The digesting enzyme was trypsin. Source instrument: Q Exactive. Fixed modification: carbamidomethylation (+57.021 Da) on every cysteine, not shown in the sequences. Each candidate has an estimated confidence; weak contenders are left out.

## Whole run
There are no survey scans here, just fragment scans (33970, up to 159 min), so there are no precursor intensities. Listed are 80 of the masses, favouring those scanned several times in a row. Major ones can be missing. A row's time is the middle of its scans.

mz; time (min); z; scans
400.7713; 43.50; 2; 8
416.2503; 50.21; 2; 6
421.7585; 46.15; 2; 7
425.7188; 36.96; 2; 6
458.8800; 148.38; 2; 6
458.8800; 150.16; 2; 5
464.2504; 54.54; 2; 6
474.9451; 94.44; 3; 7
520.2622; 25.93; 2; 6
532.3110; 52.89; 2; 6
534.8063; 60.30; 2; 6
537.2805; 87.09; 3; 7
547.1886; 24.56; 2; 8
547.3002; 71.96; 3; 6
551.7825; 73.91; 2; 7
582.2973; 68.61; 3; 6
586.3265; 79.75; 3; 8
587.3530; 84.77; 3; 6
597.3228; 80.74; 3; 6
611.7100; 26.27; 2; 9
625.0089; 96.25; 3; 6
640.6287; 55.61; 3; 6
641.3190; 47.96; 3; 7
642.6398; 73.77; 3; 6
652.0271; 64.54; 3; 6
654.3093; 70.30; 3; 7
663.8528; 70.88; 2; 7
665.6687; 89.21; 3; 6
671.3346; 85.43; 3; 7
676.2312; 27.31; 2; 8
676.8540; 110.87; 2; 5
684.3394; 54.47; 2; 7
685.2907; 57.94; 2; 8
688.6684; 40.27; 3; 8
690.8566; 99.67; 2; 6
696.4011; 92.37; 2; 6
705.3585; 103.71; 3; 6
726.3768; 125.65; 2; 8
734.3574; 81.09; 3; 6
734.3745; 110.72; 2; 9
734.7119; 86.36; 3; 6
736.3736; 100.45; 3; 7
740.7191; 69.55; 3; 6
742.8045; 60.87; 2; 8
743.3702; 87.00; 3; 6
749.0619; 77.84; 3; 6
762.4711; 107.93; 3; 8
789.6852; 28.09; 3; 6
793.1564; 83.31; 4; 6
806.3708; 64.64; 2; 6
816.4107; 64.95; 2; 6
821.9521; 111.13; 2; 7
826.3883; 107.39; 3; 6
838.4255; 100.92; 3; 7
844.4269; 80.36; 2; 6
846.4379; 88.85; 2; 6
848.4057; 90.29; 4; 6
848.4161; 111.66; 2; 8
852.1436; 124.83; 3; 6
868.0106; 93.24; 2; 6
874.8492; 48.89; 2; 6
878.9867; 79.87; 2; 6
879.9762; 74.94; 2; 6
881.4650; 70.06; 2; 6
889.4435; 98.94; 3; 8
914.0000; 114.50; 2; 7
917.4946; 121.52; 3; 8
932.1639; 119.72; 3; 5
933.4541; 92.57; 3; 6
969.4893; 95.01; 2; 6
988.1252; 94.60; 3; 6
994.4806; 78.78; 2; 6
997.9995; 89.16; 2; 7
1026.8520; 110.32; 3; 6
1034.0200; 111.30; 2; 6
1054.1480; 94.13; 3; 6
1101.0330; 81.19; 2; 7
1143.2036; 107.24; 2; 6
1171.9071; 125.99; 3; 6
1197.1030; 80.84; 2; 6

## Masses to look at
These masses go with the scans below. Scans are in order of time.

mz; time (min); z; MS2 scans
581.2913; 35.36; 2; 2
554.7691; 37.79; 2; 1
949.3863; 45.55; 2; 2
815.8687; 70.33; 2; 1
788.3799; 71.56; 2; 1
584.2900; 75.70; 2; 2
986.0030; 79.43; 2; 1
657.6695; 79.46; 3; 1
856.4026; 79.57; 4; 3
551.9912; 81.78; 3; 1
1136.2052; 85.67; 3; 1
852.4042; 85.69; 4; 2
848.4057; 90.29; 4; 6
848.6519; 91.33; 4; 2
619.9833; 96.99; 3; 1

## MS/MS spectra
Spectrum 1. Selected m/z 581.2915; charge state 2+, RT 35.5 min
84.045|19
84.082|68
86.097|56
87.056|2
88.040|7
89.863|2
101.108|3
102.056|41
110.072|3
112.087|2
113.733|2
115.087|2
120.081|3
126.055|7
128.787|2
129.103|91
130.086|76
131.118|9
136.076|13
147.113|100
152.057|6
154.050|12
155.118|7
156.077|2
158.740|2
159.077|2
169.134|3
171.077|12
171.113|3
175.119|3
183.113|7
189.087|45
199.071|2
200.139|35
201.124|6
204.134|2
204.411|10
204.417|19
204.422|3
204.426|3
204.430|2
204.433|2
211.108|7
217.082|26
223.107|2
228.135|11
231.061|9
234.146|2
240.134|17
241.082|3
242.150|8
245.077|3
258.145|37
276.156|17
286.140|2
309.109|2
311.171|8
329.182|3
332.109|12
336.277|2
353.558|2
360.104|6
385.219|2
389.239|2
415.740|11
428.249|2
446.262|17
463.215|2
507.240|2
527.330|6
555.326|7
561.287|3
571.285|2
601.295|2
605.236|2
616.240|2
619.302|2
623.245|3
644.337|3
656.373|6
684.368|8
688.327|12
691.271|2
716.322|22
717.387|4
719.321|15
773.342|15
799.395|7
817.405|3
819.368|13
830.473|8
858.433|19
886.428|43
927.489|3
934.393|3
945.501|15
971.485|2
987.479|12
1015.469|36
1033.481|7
Peaks accounted for:
immonium E-18 84.05
immonium K-17 84.08
immonium L/I 86.10
immonium D 88.04
immonium K 101.11
immonium E 102.06
immonium R-17 112.09
y1-18 129.10
y1-17 130.09
y1 147.11
internal GL 171.11
a2 189.09
b2-18 199.07
b2 217.08
internal ED 245.08
y2-18 258.15
y2 276.16
internal DGL 286.14
b3 332.11
internal DLR 385.22
y3 389.24
y7(2+) 415.74
y4-18 428.25
y4 446.26
y5 561.29
b5 601.30
a6 688.33
b6 716.32
y6 717.39
b7 773.34
y7 830.47
a8 858.43
b8 886.43
y8-18 927.49
y8 945.50
a9 987.48
b9 1015.47
Top hit: SEDLRDGLEK, very high

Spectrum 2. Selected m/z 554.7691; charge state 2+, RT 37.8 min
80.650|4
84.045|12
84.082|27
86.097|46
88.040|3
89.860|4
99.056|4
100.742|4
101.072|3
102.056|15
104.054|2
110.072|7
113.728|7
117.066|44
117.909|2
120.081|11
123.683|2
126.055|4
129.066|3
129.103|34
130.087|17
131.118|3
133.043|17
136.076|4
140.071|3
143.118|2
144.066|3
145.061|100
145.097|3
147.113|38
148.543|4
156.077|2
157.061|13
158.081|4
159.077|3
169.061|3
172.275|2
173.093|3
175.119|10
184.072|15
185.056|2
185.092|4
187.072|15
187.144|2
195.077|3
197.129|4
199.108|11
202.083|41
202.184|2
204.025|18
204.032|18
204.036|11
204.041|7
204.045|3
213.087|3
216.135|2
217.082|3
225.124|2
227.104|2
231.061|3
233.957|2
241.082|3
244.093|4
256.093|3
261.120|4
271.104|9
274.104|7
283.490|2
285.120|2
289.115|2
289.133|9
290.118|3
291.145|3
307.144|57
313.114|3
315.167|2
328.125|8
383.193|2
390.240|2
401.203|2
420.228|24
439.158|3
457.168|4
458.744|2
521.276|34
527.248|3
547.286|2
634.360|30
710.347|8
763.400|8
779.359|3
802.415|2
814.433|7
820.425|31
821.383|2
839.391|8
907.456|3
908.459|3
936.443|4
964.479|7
Peaks accounted for:
immonium E-18 84.05
immonium K-17 84.08
immonium L/I 86.10
immonium E 102.06
a2 117.07
y1-18 129.10
y1-17 130.09
immonium C(cam) 133.04
b2 145.06
y1 147.11
internal GE-28 159.08
internal GE-18 169.06
b3-18 184.07
internal GE 187.07
b3 202.08
internal SGE-18 256.09
a4 261.12
b4-18 271.10
internal SGE 274.10
b4 289.12
y2-18 289.13
y2-17 290.12
y2 307.14
b5-18 328.13
internal GEIT 401.20
y3 420.23
b6-18 457.17
y4 521.28
y5 634.36
y6 763.40
y7-18 802.42
y7 820.43
y8 907.46
y8+i 908.46
y9 964.48
Top hit: SGGSGEITLCK, very high

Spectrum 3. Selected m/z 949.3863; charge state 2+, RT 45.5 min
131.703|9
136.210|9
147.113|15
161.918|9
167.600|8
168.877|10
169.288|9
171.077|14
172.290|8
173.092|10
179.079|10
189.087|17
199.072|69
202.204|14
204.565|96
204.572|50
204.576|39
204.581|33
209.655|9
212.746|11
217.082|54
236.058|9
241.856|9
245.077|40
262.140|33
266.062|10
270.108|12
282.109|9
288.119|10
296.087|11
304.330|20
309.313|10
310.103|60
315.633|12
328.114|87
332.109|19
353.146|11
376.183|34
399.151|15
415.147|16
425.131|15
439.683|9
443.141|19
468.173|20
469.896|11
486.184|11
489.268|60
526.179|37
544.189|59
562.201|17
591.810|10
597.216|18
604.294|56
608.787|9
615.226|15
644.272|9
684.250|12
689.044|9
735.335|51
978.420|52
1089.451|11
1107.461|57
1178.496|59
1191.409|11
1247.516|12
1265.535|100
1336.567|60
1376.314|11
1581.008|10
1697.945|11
Peaks accounted for:
y1 147.11
internal TA 173.09
a2 189.09
b2-18 199.07
b2 217.08
internal ED 245.08
y2 262.14
internal DTA-18 270.11
internal DTA 288.12
b3-18 328.11
internal SED 332.11
y3 376.18
b4-18 443.14
y4 489.27
b5-18 544.19
b5 562.20
y5 604.29
b6-18 615.23
y6 735.34
y8 978.42
y9-18 1089.45
y9 1107.46
y10 1178.50
y11-18 1247.52
y11 1265.54
y12 1336.57
Top hit: ESEDTASAENEMDLNDK, very high

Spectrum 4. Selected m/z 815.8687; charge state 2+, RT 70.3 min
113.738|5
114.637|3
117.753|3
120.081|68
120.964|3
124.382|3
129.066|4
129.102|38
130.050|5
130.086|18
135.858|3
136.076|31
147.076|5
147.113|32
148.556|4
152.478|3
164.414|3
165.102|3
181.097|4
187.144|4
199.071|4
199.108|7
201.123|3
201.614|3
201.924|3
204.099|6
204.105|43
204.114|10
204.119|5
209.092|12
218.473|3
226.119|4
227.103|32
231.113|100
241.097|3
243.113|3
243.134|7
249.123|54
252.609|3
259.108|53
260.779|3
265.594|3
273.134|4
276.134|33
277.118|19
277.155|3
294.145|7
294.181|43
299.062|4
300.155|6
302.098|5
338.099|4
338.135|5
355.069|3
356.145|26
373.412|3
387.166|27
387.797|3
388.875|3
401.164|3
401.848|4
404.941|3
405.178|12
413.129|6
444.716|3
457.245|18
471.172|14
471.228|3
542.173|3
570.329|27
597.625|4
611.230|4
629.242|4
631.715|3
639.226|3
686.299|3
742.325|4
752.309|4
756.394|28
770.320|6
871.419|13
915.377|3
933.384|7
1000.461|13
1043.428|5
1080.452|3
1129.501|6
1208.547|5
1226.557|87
Peaks accounted for:
immonium F 120.08
y1-18 129.10
y1-17 130.09
immonium Y 136.08
y1 147.11
internal PE-28 199.11
internal PE-18 209.09
internal QP 226.12
internal PE 227.10
internal EL 243.13
a2 249.12
b2-18 259.11
internal FQ 276.13
b2 277.12
y2-17 277.16
y2 294.18
internal GEL 300.16
internal EDG 302.10
internal PEE-18 338.14
internal PEE 356.15
b3-18 387.17
b3 405.18
y3 457.25
internal PEED 471.17
y4 570.33
y6 756.39
y7 871.42
y8 1000.46
y9 1129.50
y10-18 1208.55
y10 1226.56
Top hit: EFQPEEDGELYFK, very high

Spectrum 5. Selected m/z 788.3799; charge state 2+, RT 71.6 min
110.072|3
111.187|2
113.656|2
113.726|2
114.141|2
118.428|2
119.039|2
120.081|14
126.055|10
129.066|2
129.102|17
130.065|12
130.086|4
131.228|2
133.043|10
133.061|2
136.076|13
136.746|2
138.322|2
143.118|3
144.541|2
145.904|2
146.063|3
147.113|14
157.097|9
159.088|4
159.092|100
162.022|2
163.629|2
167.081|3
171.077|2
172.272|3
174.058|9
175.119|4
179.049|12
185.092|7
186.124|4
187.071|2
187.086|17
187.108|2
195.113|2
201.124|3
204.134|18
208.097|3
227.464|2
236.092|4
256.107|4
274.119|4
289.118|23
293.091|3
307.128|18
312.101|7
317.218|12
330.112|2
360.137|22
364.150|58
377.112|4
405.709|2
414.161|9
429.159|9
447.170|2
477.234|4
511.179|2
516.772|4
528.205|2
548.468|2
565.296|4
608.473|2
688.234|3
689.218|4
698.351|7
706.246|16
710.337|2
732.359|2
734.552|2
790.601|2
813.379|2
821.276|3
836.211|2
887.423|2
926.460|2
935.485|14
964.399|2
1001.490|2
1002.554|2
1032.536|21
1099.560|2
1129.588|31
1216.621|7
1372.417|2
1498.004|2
Peaks accounted for:
y1-18 129.10
y1-17 130.09
immonium Y 136.08
a1 146.06
y1 147.11
internal SP-28 157.10
immonium W 159.09
internal SP-18 167.08
b1 174.06
internal SP 185.09
y2-18 186.12
y2-17 187.11
internal PP 195.11
y2 204.13
internal WS-18 256.11
internal WS 274.12
y3 317.22
b2 360.14
b3-18 429.16
b3 447.17
y9(2+) 516.77
y10(2+) 565.30
internal PPPKYD 698.35
y6 710.34
internal PKYDDL 732.36
y8 935.49
y9 1032.54
y10 1129.59
y11 1216.62
Top hit: [+42.0106]-MWSPPPKYDDLGK, very high

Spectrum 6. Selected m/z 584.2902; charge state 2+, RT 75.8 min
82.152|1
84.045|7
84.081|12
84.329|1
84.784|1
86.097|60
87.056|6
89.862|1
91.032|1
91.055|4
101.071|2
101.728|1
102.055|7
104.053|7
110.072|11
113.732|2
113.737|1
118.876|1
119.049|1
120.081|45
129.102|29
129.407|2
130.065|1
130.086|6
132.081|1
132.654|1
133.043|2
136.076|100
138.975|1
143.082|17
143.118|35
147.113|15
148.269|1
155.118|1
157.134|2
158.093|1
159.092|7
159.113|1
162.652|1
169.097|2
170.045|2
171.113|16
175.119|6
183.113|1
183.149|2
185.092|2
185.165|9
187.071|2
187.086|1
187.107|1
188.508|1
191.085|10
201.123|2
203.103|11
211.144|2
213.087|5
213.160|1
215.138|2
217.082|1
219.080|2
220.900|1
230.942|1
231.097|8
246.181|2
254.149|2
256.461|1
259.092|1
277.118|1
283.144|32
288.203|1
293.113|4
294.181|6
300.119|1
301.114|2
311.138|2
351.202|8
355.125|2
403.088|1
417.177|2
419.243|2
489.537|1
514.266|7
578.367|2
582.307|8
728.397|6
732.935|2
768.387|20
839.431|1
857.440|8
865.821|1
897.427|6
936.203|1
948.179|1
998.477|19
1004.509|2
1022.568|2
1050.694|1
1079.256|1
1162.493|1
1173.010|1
Peaks accounted for:
immonium E-18 84.05
immonium K-17 84.08
immonium L/I 86.10
immonium E 102.06
immonium F 120.08
y1-18 129.10
y1-17 130.09
immonium Y 136.08
y1 147.11
internal ET-28 203.10
internal ET-18 213.09
internal TL 215.14
internal ET 231.10
internal FE 277.12
a2 283.14
y2 294.18
b2 311.14
y3 351.20
y4 514.27
y6 728.40
y7-18 839.43
y7 857.44
y8 1004.51
Top hit: YFETLYGFK, very high
Likely interfering peptide: AVTEWYMLR (2+, m/z 584.79): b2 171.11, y1 175.12, y2 288.20, y3 419.24, y4 582.31, y5 768.39, y6 897.43, y7 998.48

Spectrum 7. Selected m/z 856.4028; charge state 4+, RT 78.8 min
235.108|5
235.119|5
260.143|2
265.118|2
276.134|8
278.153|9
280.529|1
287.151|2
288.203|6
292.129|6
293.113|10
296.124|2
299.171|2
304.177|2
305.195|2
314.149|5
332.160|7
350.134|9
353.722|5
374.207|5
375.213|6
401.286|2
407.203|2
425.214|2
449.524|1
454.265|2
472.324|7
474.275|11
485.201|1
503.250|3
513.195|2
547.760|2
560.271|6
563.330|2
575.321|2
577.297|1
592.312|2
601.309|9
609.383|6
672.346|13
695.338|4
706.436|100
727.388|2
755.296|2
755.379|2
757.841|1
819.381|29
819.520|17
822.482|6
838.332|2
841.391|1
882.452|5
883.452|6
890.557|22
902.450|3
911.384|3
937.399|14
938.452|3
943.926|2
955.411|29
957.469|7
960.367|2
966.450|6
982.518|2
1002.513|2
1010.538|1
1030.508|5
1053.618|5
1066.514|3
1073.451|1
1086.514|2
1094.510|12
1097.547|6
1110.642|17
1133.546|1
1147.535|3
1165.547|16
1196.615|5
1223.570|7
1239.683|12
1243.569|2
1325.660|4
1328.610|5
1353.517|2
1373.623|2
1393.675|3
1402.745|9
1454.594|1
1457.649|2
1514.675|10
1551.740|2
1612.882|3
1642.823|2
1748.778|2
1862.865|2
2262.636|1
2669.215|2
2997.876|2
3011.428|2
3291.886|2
Peaks accounted for:
y2-18 260.14
y2 278.15
b2-17 287.15
b2 304.18
y3-17 374.21
b3 375.21
b9(2+) 547.76
y5 592.31
b5 601.31
b6 672.35
y6 755.38
b7 819.38
b8-64 902.45
a8 938.45
y8 957.47
b8 966.45
b9-64 1030.51
a9 1066.51
y9 1086.51
b9 1094.51
y10 1223.57
y12 1393.68
y14 1551.74
Top hit: FRAPEAM[+15.9949]FQPSFLGM[+15.9949]ESAGIHETTYNSIMK, very high

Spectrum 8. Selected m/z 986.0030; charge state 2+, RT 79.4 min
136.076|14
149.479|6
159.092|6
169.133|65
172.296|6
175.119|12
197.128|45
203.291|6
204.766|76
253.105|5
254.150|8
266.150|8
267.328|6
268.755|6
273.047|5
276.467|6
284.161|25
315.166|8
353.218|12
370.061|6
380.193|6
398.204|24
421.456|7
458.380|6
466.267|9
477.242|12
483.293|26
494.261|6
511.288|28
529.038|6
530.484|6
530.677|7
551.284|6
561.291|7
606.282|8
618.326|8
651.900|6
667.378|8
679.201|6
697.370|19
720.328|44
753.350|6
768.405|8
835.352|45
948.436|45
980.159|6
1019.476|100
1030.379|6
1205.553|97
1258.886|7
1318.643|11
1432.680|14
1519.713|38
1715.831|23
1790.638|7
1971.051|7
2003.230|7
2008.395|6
Peaks accounted for:
immonium W 159.09
internal VP-28 169.13
y1 175.12
internal VP 197.13
internal GVP 254.15
internal PVS-18 266.15
internal PVS 284.16
internal SNL 315.17
b4 353.22
internal PVSN 398.20
y4 477.24
internal PVSNL 511.29
y5 606.28
internal PVSNLW 697.37
y6 720.33
y7 835.35
y8 948.44
y9 1019.48
y10 1205.55
y11 1318.64
y12 1432.68
y13 1519.71
y15 1715.83
Top hit: VGVPVSNLWAIDNESSQR, very high

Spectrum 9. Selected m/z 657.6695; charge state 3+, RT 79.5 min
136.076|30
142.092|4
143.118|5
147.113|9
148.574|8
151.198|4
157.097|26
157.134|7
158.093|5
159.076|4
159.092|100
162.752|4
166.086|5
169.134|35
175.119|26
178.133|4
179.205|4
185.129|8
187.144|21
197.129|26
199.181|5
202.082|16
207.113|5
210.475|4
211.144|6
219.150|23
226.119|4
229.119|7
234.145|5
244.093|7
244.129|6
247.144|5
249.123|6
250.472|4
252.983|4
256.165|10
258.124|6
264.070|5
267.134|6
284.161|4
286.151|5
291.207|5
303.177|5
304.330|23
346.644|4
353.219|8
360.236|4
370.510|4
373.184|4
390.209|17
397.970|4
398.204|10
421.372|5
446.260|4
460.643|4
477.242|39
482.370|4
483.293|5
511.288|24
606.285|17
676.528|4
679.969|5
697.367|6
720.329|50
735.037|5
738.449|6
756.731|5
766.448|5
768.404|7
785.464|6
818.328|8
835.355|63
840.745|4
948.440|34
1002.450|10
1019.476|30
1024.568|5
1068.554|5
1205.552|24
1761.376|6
The same neutral mass as scan 8, at another charge and at about the same time. Recurring here: that scan's y1, y4, y5, y6, y7, y8, y9 and y10.
Peaks accounted for:
b2 157.10
internal AI-28 157.13
y1-17 158.09
immonium W 159.09
internal VP-28 169.13
y1 175.12
internal AI 185.13
internal VP 197.13
internal SN 202.08
internal ID 229.12
internal NE 244.09
b3 256.17
internal WA 258.12
internal PVS 284.16
y2-17 286.15
y2 303.18
b4 353.22
y3-17 373.18
y3 390.21
internal PVSN 398.20
y4 477.24
internal PVSNL 511.29
y5 606.29
internal PVSNLW 697.37
y6 720.33
a8 738.45
b8 766.45
y7-17 818.33
y7 835.36
y8 948.44
y9-17 1002.45
y9 1019.48
y10 1205.55
Top hit: VGVPVSNLWAIDNESSQR, very high

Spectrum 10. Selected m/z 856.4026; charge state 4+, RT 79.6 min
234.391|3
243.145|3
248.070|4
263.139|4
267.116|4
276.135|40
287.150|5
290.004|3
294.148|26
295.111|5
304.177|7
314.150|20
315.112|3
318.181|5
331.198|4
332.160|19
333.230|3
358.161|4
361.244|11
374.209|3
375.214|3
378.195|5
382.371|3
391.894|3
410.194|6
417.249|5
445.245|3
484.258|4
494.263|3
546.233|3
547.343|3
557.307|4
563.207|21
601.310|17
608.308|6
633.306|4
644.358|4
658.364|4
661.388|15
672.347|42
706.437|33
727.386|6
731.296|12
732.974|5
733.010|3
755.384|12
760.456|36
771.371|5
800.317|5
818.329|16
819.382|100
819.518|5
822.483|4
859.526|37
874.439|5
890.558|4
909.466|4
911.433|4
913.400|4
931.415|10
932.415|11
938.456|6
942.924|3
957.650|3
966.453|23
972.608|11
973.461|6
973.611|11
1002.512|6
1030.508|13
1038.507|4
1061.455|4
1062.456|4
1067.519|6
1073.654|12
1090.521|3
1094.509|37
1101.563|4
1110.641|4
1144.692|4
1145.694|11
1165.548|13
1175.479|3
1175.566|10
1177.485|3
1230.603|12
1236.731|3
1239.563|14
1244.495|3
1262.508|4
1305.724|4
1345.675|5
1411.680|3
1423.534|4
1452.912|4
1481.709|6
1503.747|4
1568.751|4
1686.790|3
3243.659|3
Same precursor as scan 7. A modification may sit on another residue here, which would move the fragments between the two sites. Shared peaks include scan 7's b2, b3, b5, b6, b7, b8 and b9.
Peaks accounted for:
b2-17 287.15
y2 294.15
b2 304.18
internal PSF-18 314.15
internal FLG 318.18
internal PSF 332.16
b3 375.21
b7(2+) 410.19
internal PSFL 445.25
y4 494.26
b5 601.31
y5 608.31
internal PSFLGM 633.31
b6 672.35
b7-64 755.38
y6 771.37
b7 819.38
y8-64 909.47
a8 938.46
y17(2+) 942.92
b8 966.45
y8 973.46
b9-64 1030.51
y9-64 1038.51
b9 1094.51
y10-64 1175.57
y10 1239.56
y12-64 1345.68
y14-64 1503.75
Top hit: FRAPEAM[+15.9949]FQPSFLGMESAGIHETTYNSIM[+15.9949]K, high

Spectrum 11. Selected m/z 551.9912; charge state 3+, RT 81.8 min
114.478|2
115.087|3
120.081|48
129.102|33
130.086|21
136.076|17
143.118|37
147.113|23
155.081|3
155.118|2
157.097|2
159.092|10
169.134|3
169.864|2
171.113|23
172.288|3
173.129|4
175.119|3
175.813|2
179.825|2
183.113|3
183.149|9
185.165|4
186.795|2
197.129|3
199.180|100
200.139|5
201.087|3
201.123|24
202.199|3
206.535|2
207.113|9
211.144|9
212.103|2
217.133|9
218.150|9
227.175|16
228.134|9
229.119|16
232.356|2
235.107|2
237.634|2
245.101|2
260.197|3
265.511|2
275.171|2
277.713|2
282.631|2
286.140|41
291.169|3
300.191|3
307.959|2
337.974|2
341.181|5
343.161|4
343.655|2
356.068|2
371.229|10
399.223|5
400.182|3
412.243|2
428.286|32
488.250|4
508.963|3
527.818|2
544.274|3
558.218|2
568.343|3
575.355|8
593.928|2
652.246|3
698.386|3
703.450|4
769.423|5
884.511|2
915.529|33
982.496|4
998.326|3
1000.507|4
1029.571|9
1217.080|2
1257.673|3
Peaks accounted for:
immonium F 120.08
y1-18 129.10
y1-17 130.09
internal IG-28 143.12
y1 147.11
internal IG 171.11
internal PL-28 183.15
a2 199.18
y2-18 200.14
y2-17 201.12
internal PL 211.14
internal NP 212.10
y2 218.15
b2 227.18
internal IN 228.13
internal ID 229.12
internal GID 286.14
internal PDK 341.18
internal DIN 343.16
internal IGID 399.22
y4 428.29
internal PDKF 488.25
y5 575.36
internal PDKFPL 698.39
y6 703.45
y8 915.53
y9 1029.57
y11 1257.67
Top hit: IIGIDINPDKFPLAK, very high

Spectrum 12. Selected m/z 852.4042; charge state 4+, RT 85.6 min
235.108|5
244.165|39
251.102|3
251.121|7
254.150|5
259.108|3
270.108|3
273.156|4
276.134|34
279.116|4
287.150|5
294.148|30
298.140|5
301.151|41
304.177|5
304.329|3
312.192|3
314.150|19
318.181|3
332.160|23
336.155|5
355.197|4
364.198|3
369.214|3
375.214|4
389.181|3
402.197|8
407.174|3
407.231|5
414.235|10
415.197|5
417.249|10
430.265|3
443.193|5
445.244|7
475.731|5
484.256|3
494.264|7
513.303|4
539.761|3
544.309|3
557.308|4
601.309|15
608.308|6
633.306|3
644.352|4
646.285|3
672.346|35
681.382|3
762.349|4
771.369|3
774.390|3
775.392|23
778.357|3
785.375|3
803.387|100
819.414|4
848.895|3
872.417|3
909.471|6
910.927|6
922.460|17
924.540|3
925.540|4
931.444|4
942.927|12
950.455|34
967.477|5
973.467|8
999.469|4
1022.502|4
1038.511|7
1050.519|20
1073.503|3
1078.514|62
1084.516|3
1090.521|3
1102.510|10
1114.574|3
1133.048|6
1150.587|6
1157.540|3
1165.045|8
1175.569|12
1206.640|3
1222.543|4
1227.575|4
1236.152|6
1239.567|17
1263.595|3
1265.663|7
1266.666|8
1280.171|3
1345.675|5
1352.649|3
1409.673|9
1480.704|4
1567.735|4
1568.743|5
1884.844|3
Relative to scan 10, the neutral mass is about 15.99 Da lighter. The peaks in common include scan 10's b6, y2, y4, y5, y6, y8, y10 and y17(2+). Shifted by that mass, divided by the ion's charge: that scan's b7 to 803.39, b7(2+) to 402.20, b8 to 950.46, b9 to 1078.51.
Peaks accounted for:
internal SF 235.11
internal MF-28 251.12
internal FQ 276.13
internal MF 279.12
b2-17 287.15
y2 294.15
internal APE 298.14
b2 304.18
internal PSF-18 314.15
internal FLG 318.18
internal PSF 332.16
b3 375.21
b7(2+) 402.20
internal MFQ 407.17
y3 407.23
y4-64 430.27
internal PSFL 445.24
b8(2+) 475.73
y4 494.26
b9(2+) 539.76
y5-64 544.31
b5 601.31
y5 608.31
internal PSFLGM 633.31
a6 644.35
b6 672.35
y6 771.37
a7 775.39
b7-18 785.38
b7 803.39
y15(2+) 848.90
y7 872.42
y8-64 909.47
y17-64(2+) 910.93
a8 922.46
y17(2+) 942.93
b8 950.46
y8 973.47
b18(2+) 999.47
y9-64 1038.51
a9 1050.52
b9 1078.51
b20(2+) 1084.52
y9 1102.51
y21-64(2+) 1133.05
y21(2+) 1165.05
b10 1175.57
y10-17 1222.54
y10 1239.57
y12-64 1345.68
y11 1352.65
b12 1409.67
y13 1480.70
y14 1567.74
y14+i 1568.74
y17 1884.84
Top hit: FRAPEAMFQPSFLGMESAGIHETTYNSIM[+15.9949]K, very high
Likely interfering peptide: SNVLVTAYSPLGSPDRPWAKPDEPLLLEDPK (4+, m/z 851.95): y2 244.17, b3 301.15, b4 414.24, b5 513.30, y8 924.54, y11 1265.66

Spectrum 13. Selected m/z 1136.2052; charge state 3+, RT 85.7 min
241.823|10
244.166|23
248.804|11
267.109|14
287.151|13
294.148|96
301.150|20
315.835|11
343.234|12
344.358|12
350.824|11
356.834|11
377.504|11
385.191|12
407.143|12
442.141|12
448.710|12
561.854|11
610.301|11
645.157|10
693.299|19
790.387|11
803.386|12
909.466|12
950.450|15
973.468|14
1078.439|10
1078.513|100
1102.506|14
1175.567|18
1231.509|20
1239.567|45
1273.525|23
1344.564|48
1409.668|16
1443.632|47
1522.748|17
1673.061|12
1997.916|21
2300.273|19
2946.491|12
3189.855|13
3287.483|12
The same neutral mass as scan 12, in a different charge state and at about the same time. Shared peaks include that scan's b8, b9, b10, b12, y2, y8, y9 and y10.
Peaks accounted for:
internal HE 267.11
b2-17 287.15
y2 294.15
y3-64 343.23
b14(2+) 790.39
b7 803.39
y8-64 909.47
b8 950.45
y8 973.47
b9 1078.51
y9 1102.51
b10 1175.57
y10 1239.57
b12 1409.67
b13 1522.75
b18 1997.92
Top hit: FRAPEAMFQPSFLGMESAGIHETTYNSIM[+15.9949]K, high

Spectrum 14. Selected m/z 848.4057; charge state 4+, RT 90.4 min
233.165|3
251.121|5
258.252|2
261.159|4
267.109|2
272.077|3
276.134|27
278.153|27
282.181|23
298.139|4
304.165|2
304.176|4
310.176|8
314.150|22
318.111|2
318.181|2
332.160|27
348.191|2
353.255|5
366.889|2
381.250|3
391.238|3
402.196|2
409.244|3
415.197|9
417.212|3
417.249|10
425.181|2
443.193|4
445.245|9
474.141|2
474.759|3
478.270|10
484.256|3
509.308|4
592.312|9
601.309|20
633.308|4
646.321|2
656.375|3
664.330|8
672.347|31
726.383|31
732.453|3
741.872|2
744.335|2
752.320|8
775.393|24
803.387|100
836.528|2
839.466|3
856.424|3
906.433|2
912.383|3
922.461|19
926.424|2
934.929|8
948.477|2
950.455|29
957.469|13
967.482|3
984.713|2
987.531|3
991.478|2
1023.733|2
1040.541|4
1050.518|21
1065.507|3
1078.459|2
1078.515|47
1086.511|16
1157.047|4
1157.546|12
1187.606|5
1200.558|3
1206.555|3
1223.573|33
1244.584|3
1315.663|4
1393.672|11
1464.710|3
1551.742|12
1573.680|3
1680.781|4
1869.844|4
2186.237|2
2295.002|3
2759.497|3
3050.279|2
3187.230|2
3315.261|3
Relative to scan 12, this peptide measures about 15.99 Da lighter. Shared peaks include that scan's b2, b5, b6, b7, b7(2+), b8 and b9. Shifted by that mass: that scan's y2 to 278.15, y3 to 391.24, y4 to 478.27, y5 to 592.31, y7 to 856.42.
Peaks accounted for:
internal FL-28 233.17
internal FL 261.16
internal HE 267.11
internal FQ 276.13
y2 278.15
internal APE 298.14
b2 304.18
internal PSF-18 314.15
internal GME 318.11
internal FLG 318.18
internal PSF 332.16
internal SFL 348.19
y3 391.24
b7(2+) 402.20
internal PSFL 445.25
y4 478.27
y5 592.31
b5 601.31
internal PSFLGM 633.31
b6 672.35
a7 775.39
b7 803.39
y7 856.42
a8 922.46
y17-17(2+) 926.42
y17(2+) 934.93
b8 950.46
y8 957.47
y18(2+) 991.48
a9 1050.52
b9 1078.52
y9 1086.51
y21(2+) 1157.05
b10-18 1157.55
y10-17 1206.56
y10 1223.57
b11-18 1244.58
y12 1393.67
y13 1464.71
y14 1551.74
y15 1680.78
Top hit: FRAPEAMFQPSFLGMESAGIHETTYNSIMK, very high

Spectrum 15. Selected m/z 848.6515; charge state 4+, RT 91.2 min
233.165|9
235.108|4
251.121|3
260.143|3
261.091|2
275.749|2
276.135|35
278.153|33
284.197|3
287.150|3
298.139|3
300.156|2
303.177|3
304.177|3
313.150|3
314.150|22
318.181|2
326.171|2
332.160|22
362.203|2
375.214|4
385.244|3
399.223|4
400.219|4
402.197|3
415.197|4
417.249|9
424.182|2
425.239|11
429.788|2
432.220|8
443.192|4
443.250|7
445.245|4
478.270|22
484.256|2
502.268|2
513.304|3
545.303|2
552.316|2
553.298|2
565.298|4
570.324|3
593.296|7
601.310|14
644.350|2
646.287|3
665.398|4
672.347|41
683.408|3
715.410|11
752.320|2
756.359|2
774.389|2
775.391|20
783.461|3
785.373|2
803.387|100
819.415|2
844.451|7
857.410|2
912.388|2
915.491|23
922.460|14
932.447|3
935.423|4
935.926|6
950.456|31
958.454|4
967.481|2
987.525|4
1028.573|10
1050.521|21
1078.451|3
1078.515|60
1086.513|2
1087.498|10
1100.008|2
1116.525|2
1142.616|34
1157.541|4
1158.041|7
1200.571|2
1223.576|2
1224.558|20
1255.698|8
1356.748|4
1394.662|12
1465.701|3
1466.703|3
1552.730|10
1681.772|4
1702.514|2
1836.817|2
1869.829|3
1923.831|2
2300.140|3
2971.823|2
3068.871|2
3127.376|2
Compared with scan 14, this peptide measures about 0.98 Da heavier. The peaks in common include that scan's b5, b6, b7, b7(2+), b8, b9, y2 and y4. Shifted by that mass: that scan's y5 to 593.30, y7 to 857.41, y8 to 958.45, y9 to 1087.50, y10 to 1224.56.
Peaks accounted for:
internal SF 235.11
y2-18 260.14
internal ME 261.09
internal FQ 276.14
y2 278.15
b2-17 287.15
internal APE 298.14
b2 304.18
internal QPS 313.15
internal PSF-18 314.15
internal FLG 318.18
internal PSF 332.16
b3 375.21
b7(2+) 402.20
internal PSFL 445.25
y4 478.27
internal PSFLG 502.27
y5 593.30
b5 601.31
a6 644.35
b6 672.35
y6 756.36
a7 775.39
b7-18 785.37
b7 803.39
y7 857.41
a8 922.46
b8-18 932.45
y17(2+) 935.42
y17(2+)+i 935.93
b8 950.46
y8 958.45
a9 1050.52
b9 1078.52
y9 1087.50
y20-18(2+) 1100.01
y21(2+) 1157.54
y21(2+)+i 1158.04
y10 1224.56
y12 1394.66
y13 1465.70
y13+i 1466.70
y14 1552.73
y15 1681.77
y17 1869.83
Top hit: FRAPEAMFQPSFLGMESAGIHETTYN[+0.9840]SIMK, very high

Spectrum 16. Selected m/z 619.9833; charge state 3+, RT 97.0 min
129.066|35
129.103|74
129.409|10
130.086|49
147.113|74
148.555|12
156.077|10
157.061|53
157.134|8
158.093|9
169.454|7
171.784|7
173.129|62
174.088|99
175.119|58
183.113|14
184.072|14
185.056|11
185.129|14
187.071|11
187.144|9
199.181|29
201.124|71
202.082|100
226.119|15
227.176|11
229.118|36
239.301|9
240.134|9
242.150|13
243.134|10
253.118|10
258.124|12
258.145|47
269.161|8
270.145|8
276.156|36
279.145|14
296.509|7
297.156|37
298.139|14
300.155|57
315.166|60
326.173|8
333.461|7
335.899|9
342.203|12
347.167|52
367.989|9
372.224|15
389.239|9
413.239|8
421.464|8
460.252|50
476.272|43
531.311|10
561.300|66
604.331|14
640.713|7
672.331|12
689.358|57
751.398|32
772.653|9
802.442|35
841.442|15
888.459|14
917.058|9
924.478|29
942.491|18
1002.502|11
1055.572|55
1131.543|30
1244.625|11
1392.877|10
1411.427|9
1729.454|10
Peaks accounted for:
y1-18 129.10
y1-17 130.09
y1 147.11
a2 174.09
b2-18 184.07
b2-17 185.06
b2 202.08
y2-18 258.15
y2 276.16
b3-18 297.16
b3-17 298.14
internal LDA 300.16
b3 315.17
internal LLD 342.20
y3 389.24
internal LLDA 413.24
y4 476.27
y5 604.33
y6 751.40
y7 888.46
y8 1002.50
y9 1131.54
y10 1244.63
Top hit: NSLLDALENHFQSLEK, very high

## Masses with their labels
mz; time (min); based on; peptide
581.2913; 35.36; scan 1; SEDLRDGLEK
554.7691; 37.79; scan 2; SGGSGEITLCK
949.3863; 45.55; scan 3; ESEDTASAENEMDLNDK
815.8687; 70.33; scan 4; EFQPEEDGELYFK
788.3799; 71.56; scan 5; [+42.0106]-MWSPPPKYDDLGK
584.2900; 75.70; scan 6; YFETLYGFK
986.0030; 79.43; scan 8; VGVPVSNLWAIDNESSQR
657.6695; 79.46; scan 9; VGVPVSNLWAIDNESSQR
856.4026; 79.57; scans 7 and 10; FRAPEAM[+15.9949]FQPSFLGM[+15.9949]ESAGIHETTYNSIMK
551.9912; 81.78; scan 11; IIGIDINPDKFPLAK
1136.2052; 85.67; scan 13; FRAPEAMFQPSFLGMESAGIHETTYNSIM[+15.9949]K
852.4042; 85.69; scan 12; FRAPEAMFQPSFLGMESAGIHETTYNSIM[+15.9949]K
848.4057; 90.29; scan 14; FRAPEAMFQPSFLGMESAGIHETTYNSIMK
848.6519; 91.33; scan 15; FRAPEAMFQPSFLGMESAGIHETTYN[+0.9840]SIMK
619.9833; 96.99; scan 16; NSLLDALENHFQSLEK